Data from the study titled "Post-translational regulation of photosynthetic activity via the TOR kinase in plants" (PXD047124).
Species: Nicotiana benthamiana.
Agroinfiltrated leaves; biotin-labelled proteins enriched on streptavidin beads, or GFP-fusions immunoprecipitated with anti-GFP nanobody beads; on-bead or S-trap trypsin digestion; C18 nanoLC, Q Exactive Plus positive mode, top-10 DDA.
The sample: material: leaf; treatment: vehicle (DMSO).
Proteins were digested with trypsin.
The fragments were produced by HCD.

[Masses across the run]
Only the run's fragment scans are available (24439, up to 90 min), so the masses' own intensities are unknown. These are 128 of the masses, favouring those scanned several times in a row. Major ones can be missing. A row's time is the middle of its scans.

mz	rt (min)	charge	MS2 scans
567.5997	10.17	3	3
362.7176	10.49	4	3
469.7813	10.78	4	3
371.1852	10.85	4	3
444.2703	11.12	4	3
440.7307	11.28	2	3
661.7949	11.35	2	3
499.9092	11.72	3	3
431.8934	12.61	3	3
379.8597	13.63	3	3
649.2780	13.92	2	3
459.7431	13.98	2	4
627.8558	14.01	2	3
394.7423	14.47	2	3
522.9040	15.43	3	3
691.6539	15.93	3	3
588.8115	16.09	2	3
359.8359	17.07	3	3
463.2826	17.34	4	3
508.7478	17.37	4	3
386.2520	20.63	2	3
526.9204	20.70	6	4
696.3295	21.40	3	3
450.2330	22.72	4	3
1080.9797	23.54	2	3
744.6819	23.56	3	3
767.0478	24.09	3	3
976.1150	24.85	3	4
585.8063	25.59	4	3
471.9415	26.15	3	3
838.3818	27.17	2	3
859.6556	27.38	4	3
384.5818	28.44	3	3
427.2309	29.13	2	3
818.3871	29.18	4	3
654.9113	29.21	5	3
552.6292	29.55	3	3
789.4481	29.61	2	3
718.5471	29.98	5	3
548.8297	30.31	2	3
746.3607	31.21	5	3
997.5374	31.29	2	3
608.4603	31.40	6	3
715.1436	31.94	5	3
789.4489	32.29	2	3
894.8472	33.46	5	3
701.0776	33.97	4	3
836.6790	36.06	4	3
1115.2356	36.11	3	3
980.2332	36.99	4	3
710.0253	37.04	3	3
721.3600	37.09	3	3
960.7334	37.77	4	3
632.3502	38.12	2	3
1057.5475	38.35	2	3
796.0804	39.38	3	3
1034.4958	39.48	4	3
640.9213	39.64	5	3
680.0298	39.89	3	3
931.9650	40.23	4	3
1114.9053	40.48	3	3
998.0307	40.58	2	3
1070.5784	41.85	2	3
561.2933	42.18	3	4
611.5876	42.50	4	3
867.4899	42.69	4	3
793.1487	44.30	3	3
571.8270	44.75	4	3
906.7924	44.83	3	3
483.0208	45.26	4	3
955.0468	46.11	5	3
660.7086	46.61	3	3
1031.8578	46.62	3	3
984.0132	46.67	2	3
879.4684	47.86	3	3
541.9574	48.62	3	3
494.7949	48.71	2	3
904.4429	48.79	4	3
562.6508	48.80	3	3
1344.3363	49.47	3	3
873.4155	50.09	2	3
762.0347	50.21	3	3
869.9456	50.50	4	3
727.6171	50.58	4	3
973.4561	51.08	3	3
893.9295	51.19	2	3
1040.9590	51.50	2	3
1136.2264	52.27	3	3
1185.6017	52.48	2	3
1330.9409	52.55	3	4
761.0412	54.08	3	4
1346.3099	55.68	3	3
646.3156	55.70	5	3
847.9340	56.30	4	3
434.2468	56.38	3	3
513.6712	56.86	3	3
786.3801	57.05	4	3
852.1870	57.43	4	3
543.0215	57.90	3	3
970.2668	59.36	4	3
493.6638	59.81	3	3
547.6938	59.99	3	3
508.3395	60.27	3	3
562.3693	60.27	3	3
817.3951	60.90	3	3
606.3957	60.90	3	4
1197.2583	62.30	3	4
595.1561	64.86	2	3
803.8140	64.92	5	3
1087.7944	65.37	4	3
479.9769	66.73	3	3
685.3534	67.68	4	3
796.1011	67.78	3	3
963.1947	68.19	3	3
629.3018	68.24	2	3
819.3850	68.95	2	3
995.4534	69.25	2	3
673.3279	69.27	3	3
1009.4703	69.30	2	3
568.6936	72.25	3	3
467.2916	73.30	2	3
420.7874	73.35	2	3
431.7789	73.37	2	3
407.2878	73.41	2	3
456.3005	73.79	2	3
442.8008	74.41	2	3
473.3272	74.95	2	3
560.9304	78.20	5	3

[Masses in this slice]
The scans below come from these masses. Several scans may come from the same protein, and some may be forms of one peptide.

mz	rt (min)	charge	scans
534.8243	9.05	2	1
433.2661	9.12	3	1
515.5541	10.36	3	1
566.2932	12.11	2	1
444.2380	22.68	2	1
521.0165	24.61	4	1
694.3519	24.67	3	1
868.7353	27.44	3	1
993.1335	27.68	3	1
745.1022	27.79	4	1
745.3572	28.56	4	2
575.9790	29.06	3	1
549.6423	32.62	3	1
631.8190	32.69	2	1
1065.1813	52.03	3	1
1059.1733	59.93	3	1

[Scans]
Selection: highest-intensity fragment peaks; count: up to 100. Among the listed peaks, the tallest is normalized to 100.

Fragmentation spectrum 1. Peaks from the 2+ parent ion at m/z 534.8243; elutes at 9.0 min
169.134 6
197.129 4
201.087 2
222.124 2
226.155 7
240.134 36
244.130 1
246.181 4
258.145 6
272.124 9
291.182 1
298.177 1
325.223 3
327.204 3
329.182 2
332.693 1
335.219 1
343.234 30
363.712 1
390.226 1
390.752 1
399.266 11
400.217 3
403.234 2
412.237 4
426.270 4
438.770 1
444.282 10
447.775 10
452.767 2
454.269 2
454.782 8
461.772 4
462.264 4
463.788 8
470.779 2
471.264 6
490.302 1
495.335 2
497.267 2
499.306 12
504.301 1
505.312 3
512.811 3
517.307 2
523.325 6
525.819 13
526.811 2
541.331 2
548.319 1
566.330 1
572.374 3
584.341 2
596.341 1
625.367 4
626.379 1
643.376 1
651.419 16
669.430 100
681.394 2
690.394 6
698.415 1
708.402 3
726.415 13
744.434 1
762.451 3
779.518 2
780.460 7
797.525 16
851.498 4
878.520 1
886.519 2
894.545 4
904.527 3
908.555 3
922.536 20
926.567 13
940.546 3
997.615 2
Peaks accounted for: 246.181 y2 +VK; 343.234 y3 +P; 444.282 y4 +T; 572.374 y5 +K; 669.430 y6 +P; 335.219 y6^2; 797.525 y7 +K; 399.266 y7^2; 926.567 y8 +E; 463.788 y8^2; 499.306 y9^2 +A; 272.124 b3 +AAE; 400.217 b4 +K; 497.267 b5 +P; 625.367 b6 +K; 726.415 b7 +T; 363.712 b7^2; 412.237 b8^2 +P; 922.536 b9 +V; 461.772 b9^2; 325.223 y3-H2O; 426.270 y4-H2O; 651.419 y6-H2O; 779.518 y7-H2O; 390.752 y7-NH3^2; 908.555 y8-H2O; 454.782 y8-H2O^2; 490.302 y9-H2O^2; 240.134 b5-H2O^2; 708.402 b7-H2O; 403.234 b8-H2O^2; 904.527 b9-H2O; 452.767 b9-H2O^2; 244.130 a3; 698.415 a7; 894.545 a9; 525.819 p-H2O^2; 169.134 PV-CO internal; 197.129 PV internal; 201.087 AE internal; 226.155 KP internal; 258.145 EK internal; 298.177 TPV internal; 327.204 PKT internal; 329.182 AEK internal; 523.325 PKTPV internal
Leading candidate: AAEKPKTPVK, probability 0.99

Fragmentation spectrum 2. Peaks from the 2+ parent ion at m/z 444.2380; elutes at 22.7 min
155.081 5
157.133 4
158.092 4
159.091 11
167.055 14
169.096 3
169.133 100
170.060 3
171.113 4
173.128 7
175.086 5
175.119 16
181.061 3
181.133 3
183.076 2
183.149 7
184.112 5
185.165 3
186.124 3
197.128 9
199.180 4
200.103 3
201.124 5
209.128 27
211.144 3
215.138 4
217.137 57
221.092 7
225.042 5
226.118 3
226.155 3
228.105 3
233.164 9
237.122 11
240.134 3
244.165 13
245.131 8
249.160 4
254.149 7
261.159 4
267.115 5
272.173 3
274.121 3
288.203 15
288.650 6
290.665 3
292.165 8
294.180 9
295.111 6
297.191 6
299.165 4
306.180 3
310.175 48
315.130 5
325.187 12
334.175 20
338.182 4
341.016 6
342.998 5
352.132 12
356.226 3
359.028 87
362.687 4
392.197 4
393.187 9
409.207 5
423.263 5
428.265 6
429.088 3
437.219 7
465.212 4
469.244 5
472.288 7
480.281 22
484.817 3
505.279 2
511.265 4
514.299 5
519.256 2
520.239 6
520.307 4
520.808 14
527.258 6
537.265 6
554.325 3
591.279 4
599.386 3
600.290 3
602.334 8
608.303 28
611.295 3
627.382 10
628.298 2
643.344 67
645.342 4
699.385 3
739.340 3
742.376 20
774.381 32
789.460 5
Peaks accounted for: 310.175 y2 +YK; 423.263 y3 +I; 480.281 y4 +G; 643.344 y5 +Y; 774.381 y6 +M; 245.131 b2 +LM; 465.212 b4 +YG; 292.165 y2-H2O; 217.137 a2; 437.219 a4; 334.175 YGI internal; 352.132 MYG internal
Leading candidate: LMYGIYK, probability 0.95

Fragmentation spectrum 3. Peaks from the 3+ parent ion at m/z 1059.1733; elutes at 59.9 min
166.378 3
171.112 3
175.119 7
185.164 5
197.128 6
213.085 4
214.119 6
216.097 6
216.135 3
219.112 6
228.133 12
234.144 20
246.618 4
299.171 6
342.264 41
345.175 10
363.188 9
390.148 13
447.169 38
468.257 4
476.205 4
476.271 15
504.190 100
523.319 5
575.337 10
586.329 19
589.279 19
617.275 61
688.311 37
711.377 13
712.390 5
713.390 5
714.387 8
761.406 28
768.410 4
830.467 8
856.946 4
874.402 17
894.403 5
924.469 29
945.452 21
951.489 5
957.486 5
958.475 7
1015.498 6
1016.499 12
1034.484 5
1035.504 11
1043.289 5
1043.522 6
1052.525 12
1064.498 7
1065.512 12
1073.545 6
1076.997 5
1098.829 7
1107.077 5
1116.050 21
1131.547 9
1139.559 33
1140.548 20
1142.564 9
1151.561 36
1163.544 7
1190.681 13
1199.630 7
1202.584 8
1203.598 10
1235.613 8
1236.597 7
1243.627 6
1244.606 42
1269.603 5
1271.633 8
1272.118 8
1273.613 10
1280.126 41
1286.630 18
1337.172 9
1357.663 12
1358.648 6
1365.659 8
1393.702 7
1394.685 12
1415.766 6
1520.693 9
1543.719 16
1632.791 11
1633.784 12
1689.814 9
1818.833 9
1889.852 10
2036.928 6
Peaks accounted for: 234.144 y2 +SK; 363.188 y3 +E; 476.271 y4 +L; 575.337 y5 +V; 761.406 y7 +GE; 924.469 y8 +Y; 1052.525 y9 +Q; 1139.559 y10 +S; 1286.630 y11 +F; 1357.663 y12 +A; 1543.719 y14 +GE; 957.486 y17^2 +RTL; 1065.512 y19^2 +TD; 1116.050 y20^2 +T; 1151.561 y21^2 +A; 1244.606 y22^2 +W; 1280.126 y23^2 +A; 1393.702 y26^2 +GGL; 390.148 b3 +C(+39.99)FV; 447.169 b4 +G; 504.190 b5 +G; 617.275 b6 +L; 688.311 b7 +A; 874.402 b8 +W; 1632.791 b15; 1689.814 b16 +G; 1818.833 b17 +E; 945.452 b18^2 +A; 2036.928 b19 +F; 216.135 y2-H2O; 345.175 y3-H2O; 1035.504 y9-NH3; 1269.603 y11-NH3; 1142.564 y21-H2O^2; 1235.613 y22-H2O^2; 589.279 a6; 171.112 GL internal; 214.119 VGG internal; 216.097 SQ internal; 219.112 AF internal; 228.133 GGL internal; 299.171 GGLA internal; 1633.784 b15 13C
Leading candidate: C(+39.99)FVGGLAWATTDRTLGEAFSQYGEVLESK, probability 0.70

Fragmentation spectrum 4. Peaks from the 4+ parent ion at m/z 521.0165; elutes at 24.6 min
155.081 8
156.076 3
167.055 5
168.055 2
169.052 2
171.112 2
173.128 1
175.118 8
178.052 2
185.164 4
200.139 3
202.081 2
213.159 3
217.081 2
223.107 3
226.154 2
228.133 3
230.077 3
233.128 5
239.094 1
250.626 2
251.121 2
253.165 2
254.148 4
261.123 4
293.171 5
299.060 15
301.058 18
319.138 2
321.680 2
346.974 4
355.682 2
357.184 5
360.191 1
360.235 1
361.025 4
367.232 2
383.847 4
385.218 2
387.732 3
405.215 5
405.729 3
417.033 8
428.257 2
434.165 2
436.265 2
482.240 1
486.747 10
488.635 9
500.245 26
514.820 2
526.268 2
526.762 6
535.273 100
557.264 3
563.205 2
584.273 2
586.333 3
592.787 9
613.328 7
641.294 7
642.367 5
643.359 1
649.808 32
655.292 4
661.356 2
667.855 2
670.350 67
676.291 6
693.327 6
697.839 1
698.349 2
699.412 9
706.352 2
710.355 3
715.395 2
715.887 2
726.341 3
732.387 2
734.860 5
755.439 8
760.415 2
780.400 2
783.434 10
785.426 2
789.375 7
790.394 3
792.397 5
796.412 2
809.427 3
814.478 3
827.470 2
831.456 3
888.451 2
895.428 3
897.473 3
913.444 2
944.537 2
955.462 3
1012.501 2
Peaks accounted for: 175.118 y1 +R; 710.355 y5; 355.682 y5^2; 809.427 y6 +V; 405.215 y6^2; 486.747 y7^2 +Y; 535.273 y8^2 +P; 357.184 y8^3; 592.787 y9^2 +D; 649.808 y10^2 +N; 706.352 y11^2 +I; 734.860 y12^2 +G; 385.218 b3 +LRD; 500.245 b4 +D; 250.626 b4^2; 613.328 b5 +I; 670.350 b6 +G; 783.434 b7 +I; 897.473 b8 +N; 1012.501 b9 +D; 693.327 y5-NH3; 792.397 y6-NH3; 955.462 y7-NH3; 526.268 y8-H2O^2; 526.762 y8-NH3^2; 584.273 y9-NH3^2; 641.294 y10-NH3^2; 697.839 y11-NH3^2; 726.341 y12-NH3^2; 253.165 b2-NH3; 755.439 a7; 171.112 IG internal; 200.139 IN-CO internal; 202.081 ND-CO internal; 228.133 IN internal; 230.077 ND internal; 233.128 PY-CO internal; 261.123 PY internal; 360.191 PYV internal
Leading candidate: LRDDIGINDPYVSYRER, probability 0.99

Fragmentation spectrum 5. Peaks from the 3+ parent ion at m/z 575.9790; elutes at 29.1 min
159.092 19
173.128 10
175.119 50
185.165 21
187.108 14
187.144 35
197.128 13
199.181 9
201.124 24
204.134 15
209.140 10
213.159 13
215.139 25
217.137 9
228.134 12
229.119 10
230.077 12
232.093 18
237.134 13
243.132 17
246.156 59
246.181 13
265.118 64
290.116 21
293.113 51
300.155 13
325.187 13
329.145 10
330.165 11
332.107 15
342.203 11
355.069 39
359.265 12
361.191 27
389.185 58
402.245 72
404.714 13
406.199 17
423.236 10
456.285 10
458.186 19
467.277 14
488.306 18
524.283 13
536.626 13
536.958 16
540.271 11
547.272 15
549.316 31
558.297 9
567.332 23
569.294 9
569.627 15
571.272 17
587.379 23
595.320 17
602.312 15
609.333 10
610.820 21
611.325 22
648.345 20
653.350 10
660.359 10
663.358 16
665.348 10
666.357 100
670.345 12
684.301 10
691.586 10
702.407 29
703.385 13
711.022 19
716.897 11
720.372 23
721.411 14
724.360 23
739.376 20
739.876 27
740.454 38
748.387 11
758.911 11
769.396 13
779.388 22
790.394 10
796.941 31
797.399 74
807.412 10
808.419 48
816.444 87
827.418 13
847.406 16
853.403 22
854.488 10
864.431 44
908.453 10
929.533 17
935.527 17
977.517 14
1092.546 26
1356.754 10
Peaks accounted for: 246.181 y2 +VK; 359.265 y3 +L; 488.306 y4 +E; 587.379 y5 +V; 702.407 y6 +D; 816.444 y7 +N; 929.533 y8 +I; 423.236 b4; 524.283 b5 +T; 595.320 b6 +A; 666.357 b7 +A; 797.399 b8 +M; 648.345 b7-H2O; 779.388 b8-H2O; 329.145 NDV internal; 342.203 VEL internal; 458.186 NDVE internal
Leading candidate: TALHTAAMINDVELVK, probability 0.99

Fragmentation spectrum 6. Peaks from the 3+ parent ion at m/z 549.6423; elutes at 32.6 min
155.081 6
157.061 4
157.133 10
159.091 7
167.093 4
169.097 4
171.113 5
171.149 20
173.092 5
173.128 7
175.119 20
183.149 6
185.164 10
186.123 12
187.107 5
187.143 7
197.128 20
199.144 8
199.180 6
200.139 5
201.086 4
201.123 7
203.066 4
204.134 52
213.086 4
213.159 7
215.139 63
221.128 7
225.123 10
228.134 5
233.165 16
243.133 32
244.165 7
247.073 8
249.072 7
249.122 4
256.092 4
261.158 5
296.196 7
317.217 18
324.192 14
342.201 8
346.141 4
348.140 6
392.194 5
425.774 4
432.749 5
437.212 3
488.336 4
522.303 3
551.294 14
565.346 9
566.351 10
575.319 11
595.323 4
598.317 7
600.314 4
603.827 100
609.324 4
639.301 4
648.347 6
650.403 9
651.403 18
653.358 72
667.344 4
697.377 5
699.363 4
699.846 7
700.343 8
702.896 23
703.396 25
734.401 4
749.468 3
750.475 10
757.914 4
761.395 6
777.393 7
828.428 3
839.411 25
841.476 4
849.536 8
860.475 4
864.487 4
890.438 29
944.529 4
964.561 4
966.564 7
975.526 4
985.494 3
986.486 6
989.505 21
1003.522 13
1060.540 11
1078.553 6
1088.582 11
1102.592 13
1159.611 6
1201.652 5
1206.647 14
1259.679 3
Peaks accounted for: 204.134 y2 +GK; 317.217 y3 +I; 609.324 y5 +YE; 864.487 y7 +RV; 432.749 y7^2; 575.319 y10^2 +GLD; 1206.647 y11 +G; 603.827 y11^2; 653.358 y12^2 +V; 702.896 y13^2 +V; 243.133 b2 +EL; 342.201 b3 +V; 1201.652 b11; 186.123 y2-H2O; 187.107 y2-NH3; 225.123 b2-H2O; 324.192 b3-H2O; 215.139 a2; 171.113 GL internal; 171.149 VV-CO internal; 185.164 LV-CO internal; 199.144 VV internal; 213.159 LV internal; 228.134 GGL internal; 703.396 y13^2 13C
Leading candidate: ELVVGGLDRVYEIGK, probability 0.99

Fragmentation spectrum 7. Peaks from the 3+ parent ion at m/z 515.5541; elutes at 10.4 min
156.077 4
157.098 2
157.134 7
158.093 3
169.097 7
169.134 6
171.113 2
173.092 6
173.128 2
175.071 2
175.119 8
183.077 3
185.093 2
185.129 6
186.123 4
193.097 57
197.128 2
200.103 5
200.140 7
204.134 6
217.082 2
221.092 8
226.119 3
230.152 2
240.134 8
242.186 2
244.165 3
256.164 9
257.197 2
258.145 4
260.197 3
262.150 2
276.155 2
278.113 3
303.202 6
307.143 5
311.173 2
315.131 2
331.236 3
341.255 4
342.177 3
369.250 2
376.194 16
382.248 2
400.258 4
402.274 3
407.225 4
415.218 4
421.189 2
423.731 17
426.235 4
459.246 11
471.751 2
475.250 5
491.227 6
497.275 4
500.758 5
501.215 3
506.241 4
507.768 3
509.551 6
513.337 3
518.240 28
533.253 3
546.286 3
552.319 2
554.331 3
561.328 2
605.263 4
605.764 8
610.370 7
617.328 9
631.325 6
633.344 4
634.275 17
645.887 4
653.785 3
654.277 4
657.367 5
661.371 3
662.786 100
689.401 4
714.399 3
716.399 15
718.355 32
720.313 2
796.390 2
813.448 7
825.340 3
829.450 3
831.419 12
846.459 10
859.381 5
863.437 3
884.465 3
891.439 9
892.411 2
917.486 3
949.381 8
Peaks accounted for: 175.119 y1 +R; 262.150 y2 +S; 376.194 y4 +GG; 491.227 y5 +D; 605.263 y7 +GG; 825.340 y9 +GY; 605.764 y12^2 +GD(+57.02)R; 634.275 y13^2 +G; 662.786 y14^2 +G; 221.092 b2 +GY; 278.113 b3 +G; 720.313 b7; 158.093 y1-NH3; 653.785 y14-H2O^2; 654.277 y14-NH3^2; 193.097 a2; 509.551 p-H2O^3
Leading candidate: GYGGGD(+57.02)RGYGGDGGSR, probability 0.60; or GYGGGDRGYGGD(+57.02)GGSR, probability 0.10
The fragments leave the site open.

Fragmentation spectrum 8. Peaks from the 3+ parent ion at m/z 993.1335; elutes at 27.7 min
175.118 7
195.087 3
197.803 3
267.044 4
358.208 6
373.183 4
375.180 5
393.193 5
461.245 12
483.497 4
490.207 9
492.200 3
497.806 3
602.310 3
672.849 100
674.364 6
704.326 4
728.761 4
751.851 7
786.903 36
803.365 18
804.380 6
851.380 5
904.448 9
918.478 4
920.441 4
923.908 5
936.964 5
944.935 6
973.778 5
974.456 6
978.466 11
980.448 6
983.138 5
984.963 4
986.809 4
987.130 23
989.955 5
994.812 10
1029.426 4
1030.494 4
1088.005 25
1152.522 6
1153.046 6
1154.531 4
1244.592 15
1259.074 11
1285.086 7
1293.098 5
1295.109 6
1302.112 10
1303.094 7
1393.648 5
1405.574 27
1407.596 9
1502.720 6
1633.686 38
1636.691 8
Peaks accounted for: 175.118 y1 +R; 461.245 y4 +AQS; 704.326 y6 +NE; 904.448 y8 +TV; 672.849 y12^2; 786.903 y14^2 +LD; 936.964 y17^2 +GQD; 1152.522 y21^2; 1244.592 y23^2 +AI; 1302.112 y24^2 +D; 920.441 y25^3 +R; 375.180 b3 +SMR; 490.207 b4 +D; 803.365 b7 +AIE; 1405.574 b13; 1633.686 b15 +LD; 923.908 b17^2 +GR; 1088.005 b20^2 +NIT; 1259.074 b23^2 +VNE; 373.183 y3-NH3; 393.193 y7-H2O^2; 984.963 y18-H2O^2; 1293.098 y24-H2O^2; 987.130 p-H2O^3
Leading candidate: SMRDAIEGMNGQDLDGRNITVNEAQSR, probability 0.85; or AM(+15.99)RDAIEGMNGQDLDGRNITVNEAQSR, probability 0.05
Another sequence also explains some of the peaks.

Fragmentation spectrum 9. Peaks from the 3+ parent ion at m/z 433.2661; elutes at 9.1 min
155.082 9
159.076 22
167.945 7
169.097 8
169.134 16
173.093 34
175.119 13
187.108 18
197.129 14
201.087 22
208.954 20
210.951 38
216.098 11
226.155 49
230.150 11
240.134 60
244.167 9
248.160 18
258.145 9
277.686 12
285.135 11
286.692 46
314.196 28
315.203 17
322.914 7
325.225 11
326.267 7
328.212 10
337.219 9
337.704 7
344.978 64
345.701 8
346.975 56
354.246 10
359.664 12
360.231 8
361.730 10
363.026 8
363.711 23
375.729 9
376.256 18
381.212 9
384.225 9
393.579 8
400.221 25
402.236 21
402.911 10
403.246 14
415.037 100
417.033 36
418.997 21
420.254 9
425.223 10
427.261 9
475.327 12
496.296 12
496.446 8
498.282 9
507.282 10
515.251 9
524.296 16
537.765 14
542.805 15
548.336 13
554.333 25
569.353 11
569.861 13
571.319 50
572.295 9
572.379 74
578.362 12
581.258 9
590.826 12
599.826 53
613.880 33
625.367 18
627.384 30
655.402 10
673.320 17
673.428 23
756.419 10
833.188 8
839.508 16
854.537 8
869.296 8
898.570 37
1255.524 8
Relative to scan 1, the neutral mass is about 229.14 Da heavier. Recurring here: that scan's b4, b6 and b7^2. Moved by the same mass, divided by the ion's charge: that scan's y2 to 475.327 (y4 here), y3 to 572.379 (y5 here), y4 to 673.428 (y6 here), y6 to 898.570 (y8 here), y8^2 to 578.362 (y10^2 here).
Peaks accounted for: 248.160 y2 +TK; 376.256 y3 +K; 475.327 y4 +V; 572.379 y5 +P; 286.692 y5^2; 673.428 y6 +T; 337.219 y6^2; 898.570 y8 +PK; 578.362 y10^2 +EK; 613.880 y11^2 +A; 400.221 b4; 625.367 b6 +PK; 363.711 b7^2 +T; 230.150 y2-H2O; 277.686 y5-H2O^2; 328.212 y6-H2O^2; 569.353 y10-H2O^2; 240.134 b5-H2O^2; 427.261 p-H2O^3; 325.225 PVK internal
Leading candidate: AAEKPKTPVKTK, probability 0.99

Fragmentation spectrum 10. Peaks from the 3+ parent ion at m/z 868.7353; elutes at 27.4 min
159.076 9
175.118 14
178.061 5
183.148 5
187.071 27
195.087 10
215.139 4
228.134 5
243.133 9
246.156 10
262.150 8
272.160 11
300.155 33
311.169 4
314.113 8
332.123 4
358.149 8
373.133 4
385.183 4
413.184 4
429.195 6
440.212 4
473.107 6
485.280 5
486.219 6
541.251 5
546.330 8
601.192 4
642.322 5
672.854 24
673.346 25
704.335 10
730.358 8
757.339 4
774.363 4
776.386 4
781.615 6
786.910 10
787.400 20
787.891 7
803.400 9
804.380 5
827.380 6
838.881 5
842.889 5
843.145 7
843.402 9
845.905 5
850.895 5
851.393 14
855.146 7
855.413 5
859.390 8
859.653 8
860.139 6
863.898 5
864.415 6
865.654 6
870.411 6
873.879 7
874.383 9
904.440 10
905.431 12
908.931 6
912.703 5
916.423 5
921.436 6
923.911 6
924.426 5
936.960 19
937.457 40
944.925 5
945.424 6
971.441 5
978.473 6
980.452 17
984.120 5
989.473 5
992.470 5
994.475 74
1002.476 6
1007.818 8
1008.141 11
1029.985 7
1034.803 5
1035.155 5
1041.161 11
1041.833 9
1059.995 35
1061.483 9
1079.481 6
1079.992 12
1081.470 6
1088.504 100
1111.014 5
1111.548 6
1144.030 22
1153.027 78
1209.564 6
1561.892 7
Against scan 8, the neutral mass is about 373.19 Da lighter. Recurring here: that scan's y1, y6, y8, y12^2, y14^2 and y17^2.
Peaks accounted for: 175.118 y1 +R; 262.150 y2 +S; 704.335 y6; 803.400 y7 +V; 904.440 y8 +T; 672.854 y12^2; 786.910 y14^2 +LD; 936.960 y17^2 +GQD; 994.475 y18^2 +N(+0.98); 1059.995 y19^2 +M; 1088.504 y20^2 +G; 1153.027 y21^2 +E; 1209.564 y22^2 +I; 187.071 b2 +DA; 300.155 b3 +I; 429.195 b4 +E; 486.219 b5 +G; 1079.992 y20-NH3^2; 1144.030 y21-H2O^2; 159.076 a2; 272.160 a3; 215.139 IT internal; 228.134 NI internal; 243.133 IE internal; 485.280 RNIT internal; 937.457 y17^2 13C
Leading candidate: DAIEGMN(+0.98)GQDLDGRNITVNEAQSR, probability 0.55; or DAIEGMNGQ(+0.98)DLDGRNITVNEAQSR, probability 0.15; or DAIEGMNGQDLDGRN(+0.98)ITVNEAQSR, probability 0.15
The fragments leave the site open.

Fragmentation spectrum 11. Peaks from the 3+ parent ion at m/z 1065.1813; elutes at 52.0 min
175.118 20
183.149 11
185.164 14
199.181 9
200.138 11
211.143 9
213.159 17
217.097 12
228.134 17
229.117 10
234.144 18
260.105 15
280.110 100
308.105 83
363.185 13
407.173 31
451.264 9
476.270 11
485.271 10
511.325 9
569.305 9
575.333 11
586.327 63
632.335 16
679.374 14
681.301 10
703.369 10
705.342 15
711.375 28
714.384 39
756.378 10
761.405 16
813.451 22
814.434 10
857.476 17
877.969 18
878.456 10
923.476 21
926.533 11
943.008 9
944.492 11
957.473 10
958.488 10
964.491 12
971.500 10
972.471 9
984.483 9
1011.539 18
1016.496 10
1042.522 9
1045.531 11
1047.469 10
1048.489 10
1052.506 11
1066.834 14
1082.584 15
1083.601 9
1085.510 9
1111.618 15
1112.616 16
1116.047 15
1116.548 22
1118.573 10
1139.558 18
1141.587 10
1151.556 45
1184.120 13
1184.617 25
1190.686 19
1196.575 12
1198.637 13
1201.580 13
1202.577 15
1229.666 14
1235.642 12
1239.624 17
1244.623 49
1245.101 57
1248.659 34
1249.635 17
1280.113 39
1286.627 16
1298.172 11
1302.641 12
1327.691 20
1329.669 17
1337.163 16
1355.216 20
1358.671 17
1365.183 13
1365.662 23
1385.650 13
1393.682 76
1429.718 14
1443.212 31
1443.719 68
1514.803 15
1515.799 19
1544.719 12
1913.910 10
Peaks accounted for: 234.144 y2 +SK; 363.185 y3 +E; 476.270 y4 +L; 575.333 y5 +V; 761.405 y7 +GE; 1052.506 y9 +QY; 1139.558 y10 +S; 1286.627 y11 +F; 957.473 y17^2; 1116.047 y20^2 +TTD; 1151.556 y21^2 +A; 1244.623 y22^2 +W; 1280.113 y23^2 +A; 1365.183 y25^2 +GL; 1393.682 y26^2 +G; 1443.212 y27^2 +V; 308.105 b2 +C(+57.02)F; 407.173 b3 +V; 705.342 b7; 1245.101 b23^2; 280.110 a2; 228.134 GGL internal; 1116.548 y20^2 13C; 1443.719 y27^2 13C
Leading candidate: C(+57.02)FVGGLAWATTDRTLGEAFSQYGEVLESK with an M+1 precursor, probability 0.99

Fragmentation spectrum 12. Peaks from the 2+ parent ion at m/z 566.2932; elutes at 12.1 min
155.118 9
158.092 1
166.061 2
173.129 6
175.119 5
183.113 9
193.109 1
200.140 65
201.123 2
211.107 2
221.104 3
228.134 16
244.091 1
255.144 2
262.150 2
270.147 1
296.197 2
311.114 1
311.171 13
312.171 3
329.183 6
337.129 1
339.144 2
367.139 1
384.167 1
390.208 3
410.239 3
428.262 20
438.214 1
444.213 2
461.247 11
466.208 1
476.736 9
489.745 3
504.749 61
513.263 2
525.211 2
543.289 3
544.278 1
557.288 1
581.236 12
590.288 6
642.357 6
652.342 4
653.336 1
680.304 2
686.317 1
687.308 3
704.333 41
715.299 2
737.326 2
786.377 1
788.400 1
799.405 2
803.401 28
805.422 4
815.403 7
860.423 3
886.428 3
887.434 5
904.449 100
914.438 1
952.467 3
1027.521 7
Against scan 8, this peptide measures about 1845.81 Da lighter. Recurring here: scan 8's y1, y4, y6 and y8.
Peaks accounted for: 175.119 y1 +R; 262.150 y2 +S; 390.208 y3 +Q; 461.247 y4 +A; 590.288 y5 +E; 704.333 y6 +N; 803.401 y7 +V; 904.449 y8 +T; 228.134 b2 +NI; 329.183 b3 +T; 158.092 y1-NH3; 686.317 y6-H2O; 687.308 y6-NH3; 786.377 y7-NH3; 211.107 b2-NH3; 311.171 b3-H2O; 410.239 b4-H2O; 200.140 a2; 557.288 p-H2O^2; 173.129 TV-CO internal; 183.113 TV-H2O internal; 201.123 TV internal; 244.091 NE internal
Leading candidate: NITVNEAQSR, probability 0.99

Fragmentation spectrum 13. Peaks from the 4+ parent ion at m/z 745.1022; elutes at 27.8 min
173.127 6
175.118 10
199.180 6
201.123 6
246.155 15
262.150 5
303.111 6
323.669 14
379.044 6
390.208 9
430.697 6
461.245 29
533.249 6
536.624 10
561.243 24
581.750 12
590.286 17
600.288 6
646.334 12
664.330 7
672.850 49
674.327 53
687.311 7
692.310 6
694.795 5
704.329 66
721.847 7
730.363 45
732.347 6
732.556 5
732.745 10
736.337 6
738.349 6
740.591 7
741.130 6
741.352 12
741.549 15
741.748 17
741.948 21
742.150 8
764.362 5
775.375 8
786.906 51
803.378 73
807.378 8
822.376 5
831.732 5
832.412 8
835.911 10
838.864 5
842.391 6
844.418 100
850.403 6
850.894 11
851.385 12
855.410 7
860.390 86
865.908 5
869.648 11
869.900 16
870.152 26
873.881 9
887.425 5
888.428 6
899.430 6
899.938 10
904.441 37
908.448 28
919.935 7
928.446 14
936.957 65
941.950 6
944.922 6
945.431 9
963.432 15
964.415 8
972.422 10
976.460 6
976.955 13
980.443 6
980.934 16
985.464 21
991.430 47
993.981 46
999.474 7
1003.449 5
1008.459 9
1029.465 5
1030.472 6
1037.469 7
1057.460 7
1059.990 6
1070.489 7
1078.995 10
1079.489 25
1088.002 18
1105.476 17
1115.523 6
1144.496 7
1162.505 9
The same neutral mass as scan 8, at another charge and at about the same time. The peaks in common include scan 8's b20^2, y1, y4, y6, y8, y12^2, y14^2 and y17^2.
Peaks accounted for: 175.118 y1 +R; 262.150 y2 +S; 390.208 y3 +Q; 461.245 y4 +A; 590.286 y5 +E; 704.329 y6 +N; 904.441 y8 +TV; 672.850 y12^2; 730.363 y13^2 +D; 786.906 y14^2 +L; 844.418 y15^2 +D; 908.448 y16^2 +Q; 936.957 y17^2 +G; 993.981 y18^2 +N; 561.243 b5; 674.327 b6 +I; 860.390 b8 +EG; 430.697 b8^2; 991.430 b9 +M; 1105.476 b10 +N; 581.750 b11^2 +G; 980.934 b18^2; 1037.469 b19^2 +I; 1088.002 b20^2 +T; 887.425 y8-NH3; 721.847 y13-NH3^2; 835.911 y15-NH3^2; 899.938 y16-NH3^2; 928.446 y17-NH3^2; 985.464 y18-NH3^2; 972.422 b18-NH3^2; 1078.995 b20-H2O^2; 1079.489 b20-NH3^2; 533.249 a5; 646.334 a6; 963.432 a9; 740.591 p-H2O^4; 173.127 TV-CO internal; 201.123 TV internal; 303.111 GMN internal
Leading candidate: SMRDAIEGMNGQDLDGRNITVNEAQSR, probability 0.80; or AM(+15.99)RDAIEGMNGQDLDGRNITVNEAQSR, probability 0.10
Another sequence also explains some of the peaks.

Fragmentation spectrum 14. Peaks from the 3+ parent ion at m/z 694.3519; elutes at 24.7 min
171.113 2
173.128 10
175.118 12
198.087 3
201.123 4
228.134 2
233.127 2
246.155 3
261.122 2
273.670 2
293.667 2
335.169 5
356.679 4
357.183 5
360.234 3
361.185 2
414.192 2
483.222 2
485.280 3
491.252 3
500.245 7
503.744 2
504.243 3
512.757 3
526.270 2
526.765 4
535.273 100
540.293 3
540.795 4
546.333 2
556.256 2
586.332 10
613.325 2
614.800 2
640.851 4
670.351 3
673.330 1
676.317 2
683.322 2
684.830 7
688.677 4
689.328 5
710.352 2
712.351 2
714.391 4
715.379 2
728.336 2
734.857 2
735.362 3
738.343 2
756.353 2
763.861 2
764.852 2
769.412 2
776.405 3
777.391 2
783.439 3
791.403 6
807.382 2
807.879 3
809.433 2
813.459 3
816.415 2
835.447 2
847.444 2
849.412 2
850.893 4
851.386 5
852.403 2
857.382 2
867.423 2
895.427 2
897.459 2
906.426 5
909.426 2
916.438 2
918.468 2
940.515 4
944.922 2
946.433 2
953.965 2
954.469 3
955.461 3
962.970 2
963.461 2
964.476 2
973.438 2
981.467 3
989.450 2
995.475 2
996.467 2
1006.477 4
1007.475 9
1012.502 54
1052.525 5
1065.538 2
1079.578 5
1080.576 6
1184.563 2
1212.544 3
The same neutral mass as scan 4, in a different charge state and at about the same time. The peaks in common include scan 4's b6, b7, b9, y1, y5, y6, y8^2 and y12^2.
Peaks accounted for: 175.118 y1 +R; 710.352 y5; 809.433 y6 +V; 535.273 y8^2 +PY; 1184.563 y9 +D; 734.857 y12^2 +GIN; 791.403 y13^2 +I; 906.426 y15^2 +DD; 500.245 b4; 613.325 b5 +I; 670.351 b6 +G; 783.439 b7 +I; 1012.502 b9 +ND; 953.965 b16^2; 954.469 y7-H2O; 955.461 y7-NH3; 1052.525 y8-NH3; 526.270 y8-H2O^2; 526.765 y8-NH3^2; 483.222 b4-NH3; 995.475 b9-NH3; 688.677 p-NH3^3; 171.113 IG internal; 228.134 IN internal; 233.127 PY-CO internal; 261.122 PY internal; 735.362 y12^2 13C
Leading candidate: LRDDIGINDPYVSYRER, probability 0.99

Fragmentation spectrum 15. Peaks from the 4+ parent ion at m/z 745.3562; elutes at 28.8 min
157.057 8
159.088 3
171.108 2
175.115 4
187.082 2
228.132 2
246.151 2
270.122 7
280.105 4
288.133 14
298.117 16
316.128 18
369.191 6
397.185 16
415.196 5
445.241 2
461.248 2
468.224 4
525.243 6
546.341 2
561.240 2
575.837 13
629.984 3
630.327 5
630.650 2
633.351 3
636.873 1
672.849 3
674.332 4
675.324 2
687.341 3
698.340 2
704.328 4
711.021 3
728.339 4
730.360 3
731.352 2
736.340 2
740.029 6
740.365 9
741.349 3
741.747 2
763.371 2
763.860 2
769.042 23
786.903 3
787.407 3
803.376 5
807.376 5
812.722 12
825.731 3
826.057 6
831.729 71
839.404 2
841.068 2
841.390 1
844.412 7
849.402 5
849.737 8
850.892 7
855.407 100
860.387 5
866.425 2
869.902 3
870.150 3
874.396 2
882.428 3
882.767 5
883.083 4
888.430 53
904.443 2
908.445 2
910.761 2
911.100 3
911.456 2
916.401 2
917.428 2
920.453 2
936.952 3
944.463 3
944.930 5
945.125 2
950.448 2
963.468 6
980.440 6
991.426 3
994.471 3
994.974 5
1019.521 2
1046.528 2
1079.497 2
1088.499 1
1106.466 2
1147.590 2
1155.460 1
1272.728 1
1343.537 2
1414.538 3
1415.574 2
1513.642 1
Peaks accounted for: 175.115 y1 +R; 461.248 y4 +AQS; 704.328 y6 +NE; 904.443 y8 +TV; 672.849 y12^2; 730.360 y13^2 +D; 786.903 y14^2 +L; 844.412 y15^2 +D; 908.445 y16^2 +Q; 936.952 y17^2 +G; 561.240 b5; 674.332 b6 +I; 803.376 b7 +E; 860.387 b8 +G; 991.426 b9 +M; 787.407 y14^2 13C
Leading candidate: SMRDAIEGMNGQDLDGRNITVNEAQSR with an M+1 precursor, probability 0.75; or AM(+15.99)RDAIEGMNGQDLDGRNITVNEAQSR with an M+1 precursor, probability 0.10
Another sequence also explains some of the peaks.

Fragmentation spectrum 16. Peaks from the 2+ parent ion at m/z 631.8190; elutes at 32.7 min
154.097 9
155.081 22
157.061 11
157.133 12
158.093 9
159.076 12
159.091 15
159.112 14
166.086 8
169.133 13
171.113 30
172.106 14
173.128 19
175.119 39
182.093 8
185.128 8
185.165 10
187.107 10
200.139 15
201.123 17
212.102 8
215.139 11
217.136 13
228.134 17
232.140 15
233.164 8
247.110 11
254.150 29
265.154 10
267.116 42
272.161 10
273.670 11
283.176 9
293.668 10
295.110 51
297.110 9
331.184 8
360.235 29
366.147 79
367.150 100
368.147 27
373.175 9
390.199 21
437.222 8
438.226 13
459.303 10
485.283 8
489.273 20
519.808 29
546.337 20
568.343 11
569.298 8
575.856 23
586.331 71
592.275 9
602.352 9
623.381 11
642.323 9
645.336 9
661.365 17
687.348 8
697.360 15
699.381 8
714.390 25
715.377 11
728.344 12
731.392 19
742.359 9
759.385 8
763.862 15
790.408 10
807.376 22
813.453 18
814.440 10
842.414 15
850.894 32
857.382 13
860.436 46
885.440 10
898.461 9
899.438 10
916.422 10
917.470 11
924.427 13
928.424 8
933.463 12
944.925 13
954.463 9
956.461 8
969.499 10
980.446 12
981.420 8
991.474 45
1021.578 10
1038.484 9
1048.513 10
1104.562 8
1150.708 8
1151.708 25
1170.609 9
Peaks accounted for: 390.199 y3 +NEK; 489.273 y4 +V; 602.352 y5 +L; 731.392 y6 +E; 860.436 y7 +E; 991.474 y8 +M; 1104.562 y9 +L; 159.076 b2 +AS; 272.161 b3 +L; 373.175 y3-NH3; 254.150 b3-H2O
Leading candidate: ASLMEELVNEK, probability 0.90

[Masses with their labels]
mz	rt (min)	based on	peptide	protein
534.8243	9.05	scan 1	AAEKPKTPVK	Histone H1-like (A0A1U7WFP7)
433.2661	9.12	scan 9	AAEKPKTPVKTK	Histone H1-like (A0A1U7WFP7)
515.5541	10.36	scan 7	GYGGGD(+57.02)RGYGGDGGSR (uncertain)	Glycine-rich RNA-binding protein-like (Q40425), if the peptide is right
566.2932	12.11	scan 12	NITVNEAQSR	Glycine-rich RNA-binding protein-like (Q40425)
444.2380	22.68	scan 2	LMYGIYK	Uncharacterized protein LOC104229847 isoform X1 (A0A1U7WQK8)
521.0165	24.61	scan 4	LRDDIGINDPYVSYRER	Uncharacterized protein LOC104229847 isoform X1 (A0A1U7WQK8)
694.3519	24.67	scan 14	LRDDIGINDPYVSYRER	Uncharacterized protein LOC104229847 isoform X1 (A0A1U7WQK8)
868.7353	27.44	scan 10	DAIEGMN(+0.98)GQDLDGRNITVNEAQSR (site uncertain)	Glycine-rich RNA-binding protein-like (Q40425)
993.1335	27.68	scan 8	SMRDAIEGMNGQDLDGRNITVNEAQSR	-
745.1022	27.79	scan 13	SMRDAIEGMNGQDLDGRNITVNEAQSR (uncertain)	-
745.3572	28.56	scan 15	SMRDAIEGMNGQDLDGRNITVNEAQSR with an M+1 precursor (uncertain)	-
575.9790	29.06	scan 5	TALHTAAMINDVELVK	RING-type E3 ubiquitin transferase (A0A1U7WVB3)
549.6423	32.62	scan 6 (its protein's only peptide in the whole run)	ELVVGGLDRVYEIGK	Lysine--tRNA ligase (A0A1U7WKX1) (rests on one peptide)
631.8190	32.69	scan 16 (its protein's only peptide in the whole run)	ASLMEELVNEK	Zinc finger CCCH domain-containing protein 25 isoform X1 (A0A1U7WN77) (rests on one peptide)
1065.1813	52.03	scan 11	C(+57.02)FVGGLAWATTDRTLGEAFSQYGEVLESK with an M+1 precursor	Glycine-rich RNA-binding protein-like (Q40425)
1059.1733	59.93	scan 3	C(+39.99)FVGGLAWATTDRTLGEAFSQYGEVLESK (uncertain)	Glycine-rich RNA-binding protein-like (Q40425), if the peptide is right

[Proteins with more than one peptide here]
- Scans 1 and 9: 2 peptides of Histone H1-like (LOC104223694, A0A1U7WFP7, Nicotiana sylvestris). These scans cover residues 205-216 of its 283 residues.
- Scans 2, 4 and 14: 2 peptides of Uncharacterized protein LOC104229847 isoform X1 (LOC104229847, A0A1U7WQK8, Nicotiana sylvestris). These scans cover residues 333-339 and 610-626 of its 684 residues.
- Scans 10, 11 and 12: 3 peptides of Glycine-rich RNA-binding protein-like (LOC104249507, Q40425, Nicotiana sylvestris). These scans cover residues 8-36 and 62-85 of its 165 residues. Scans 3 and 7 may belong here too.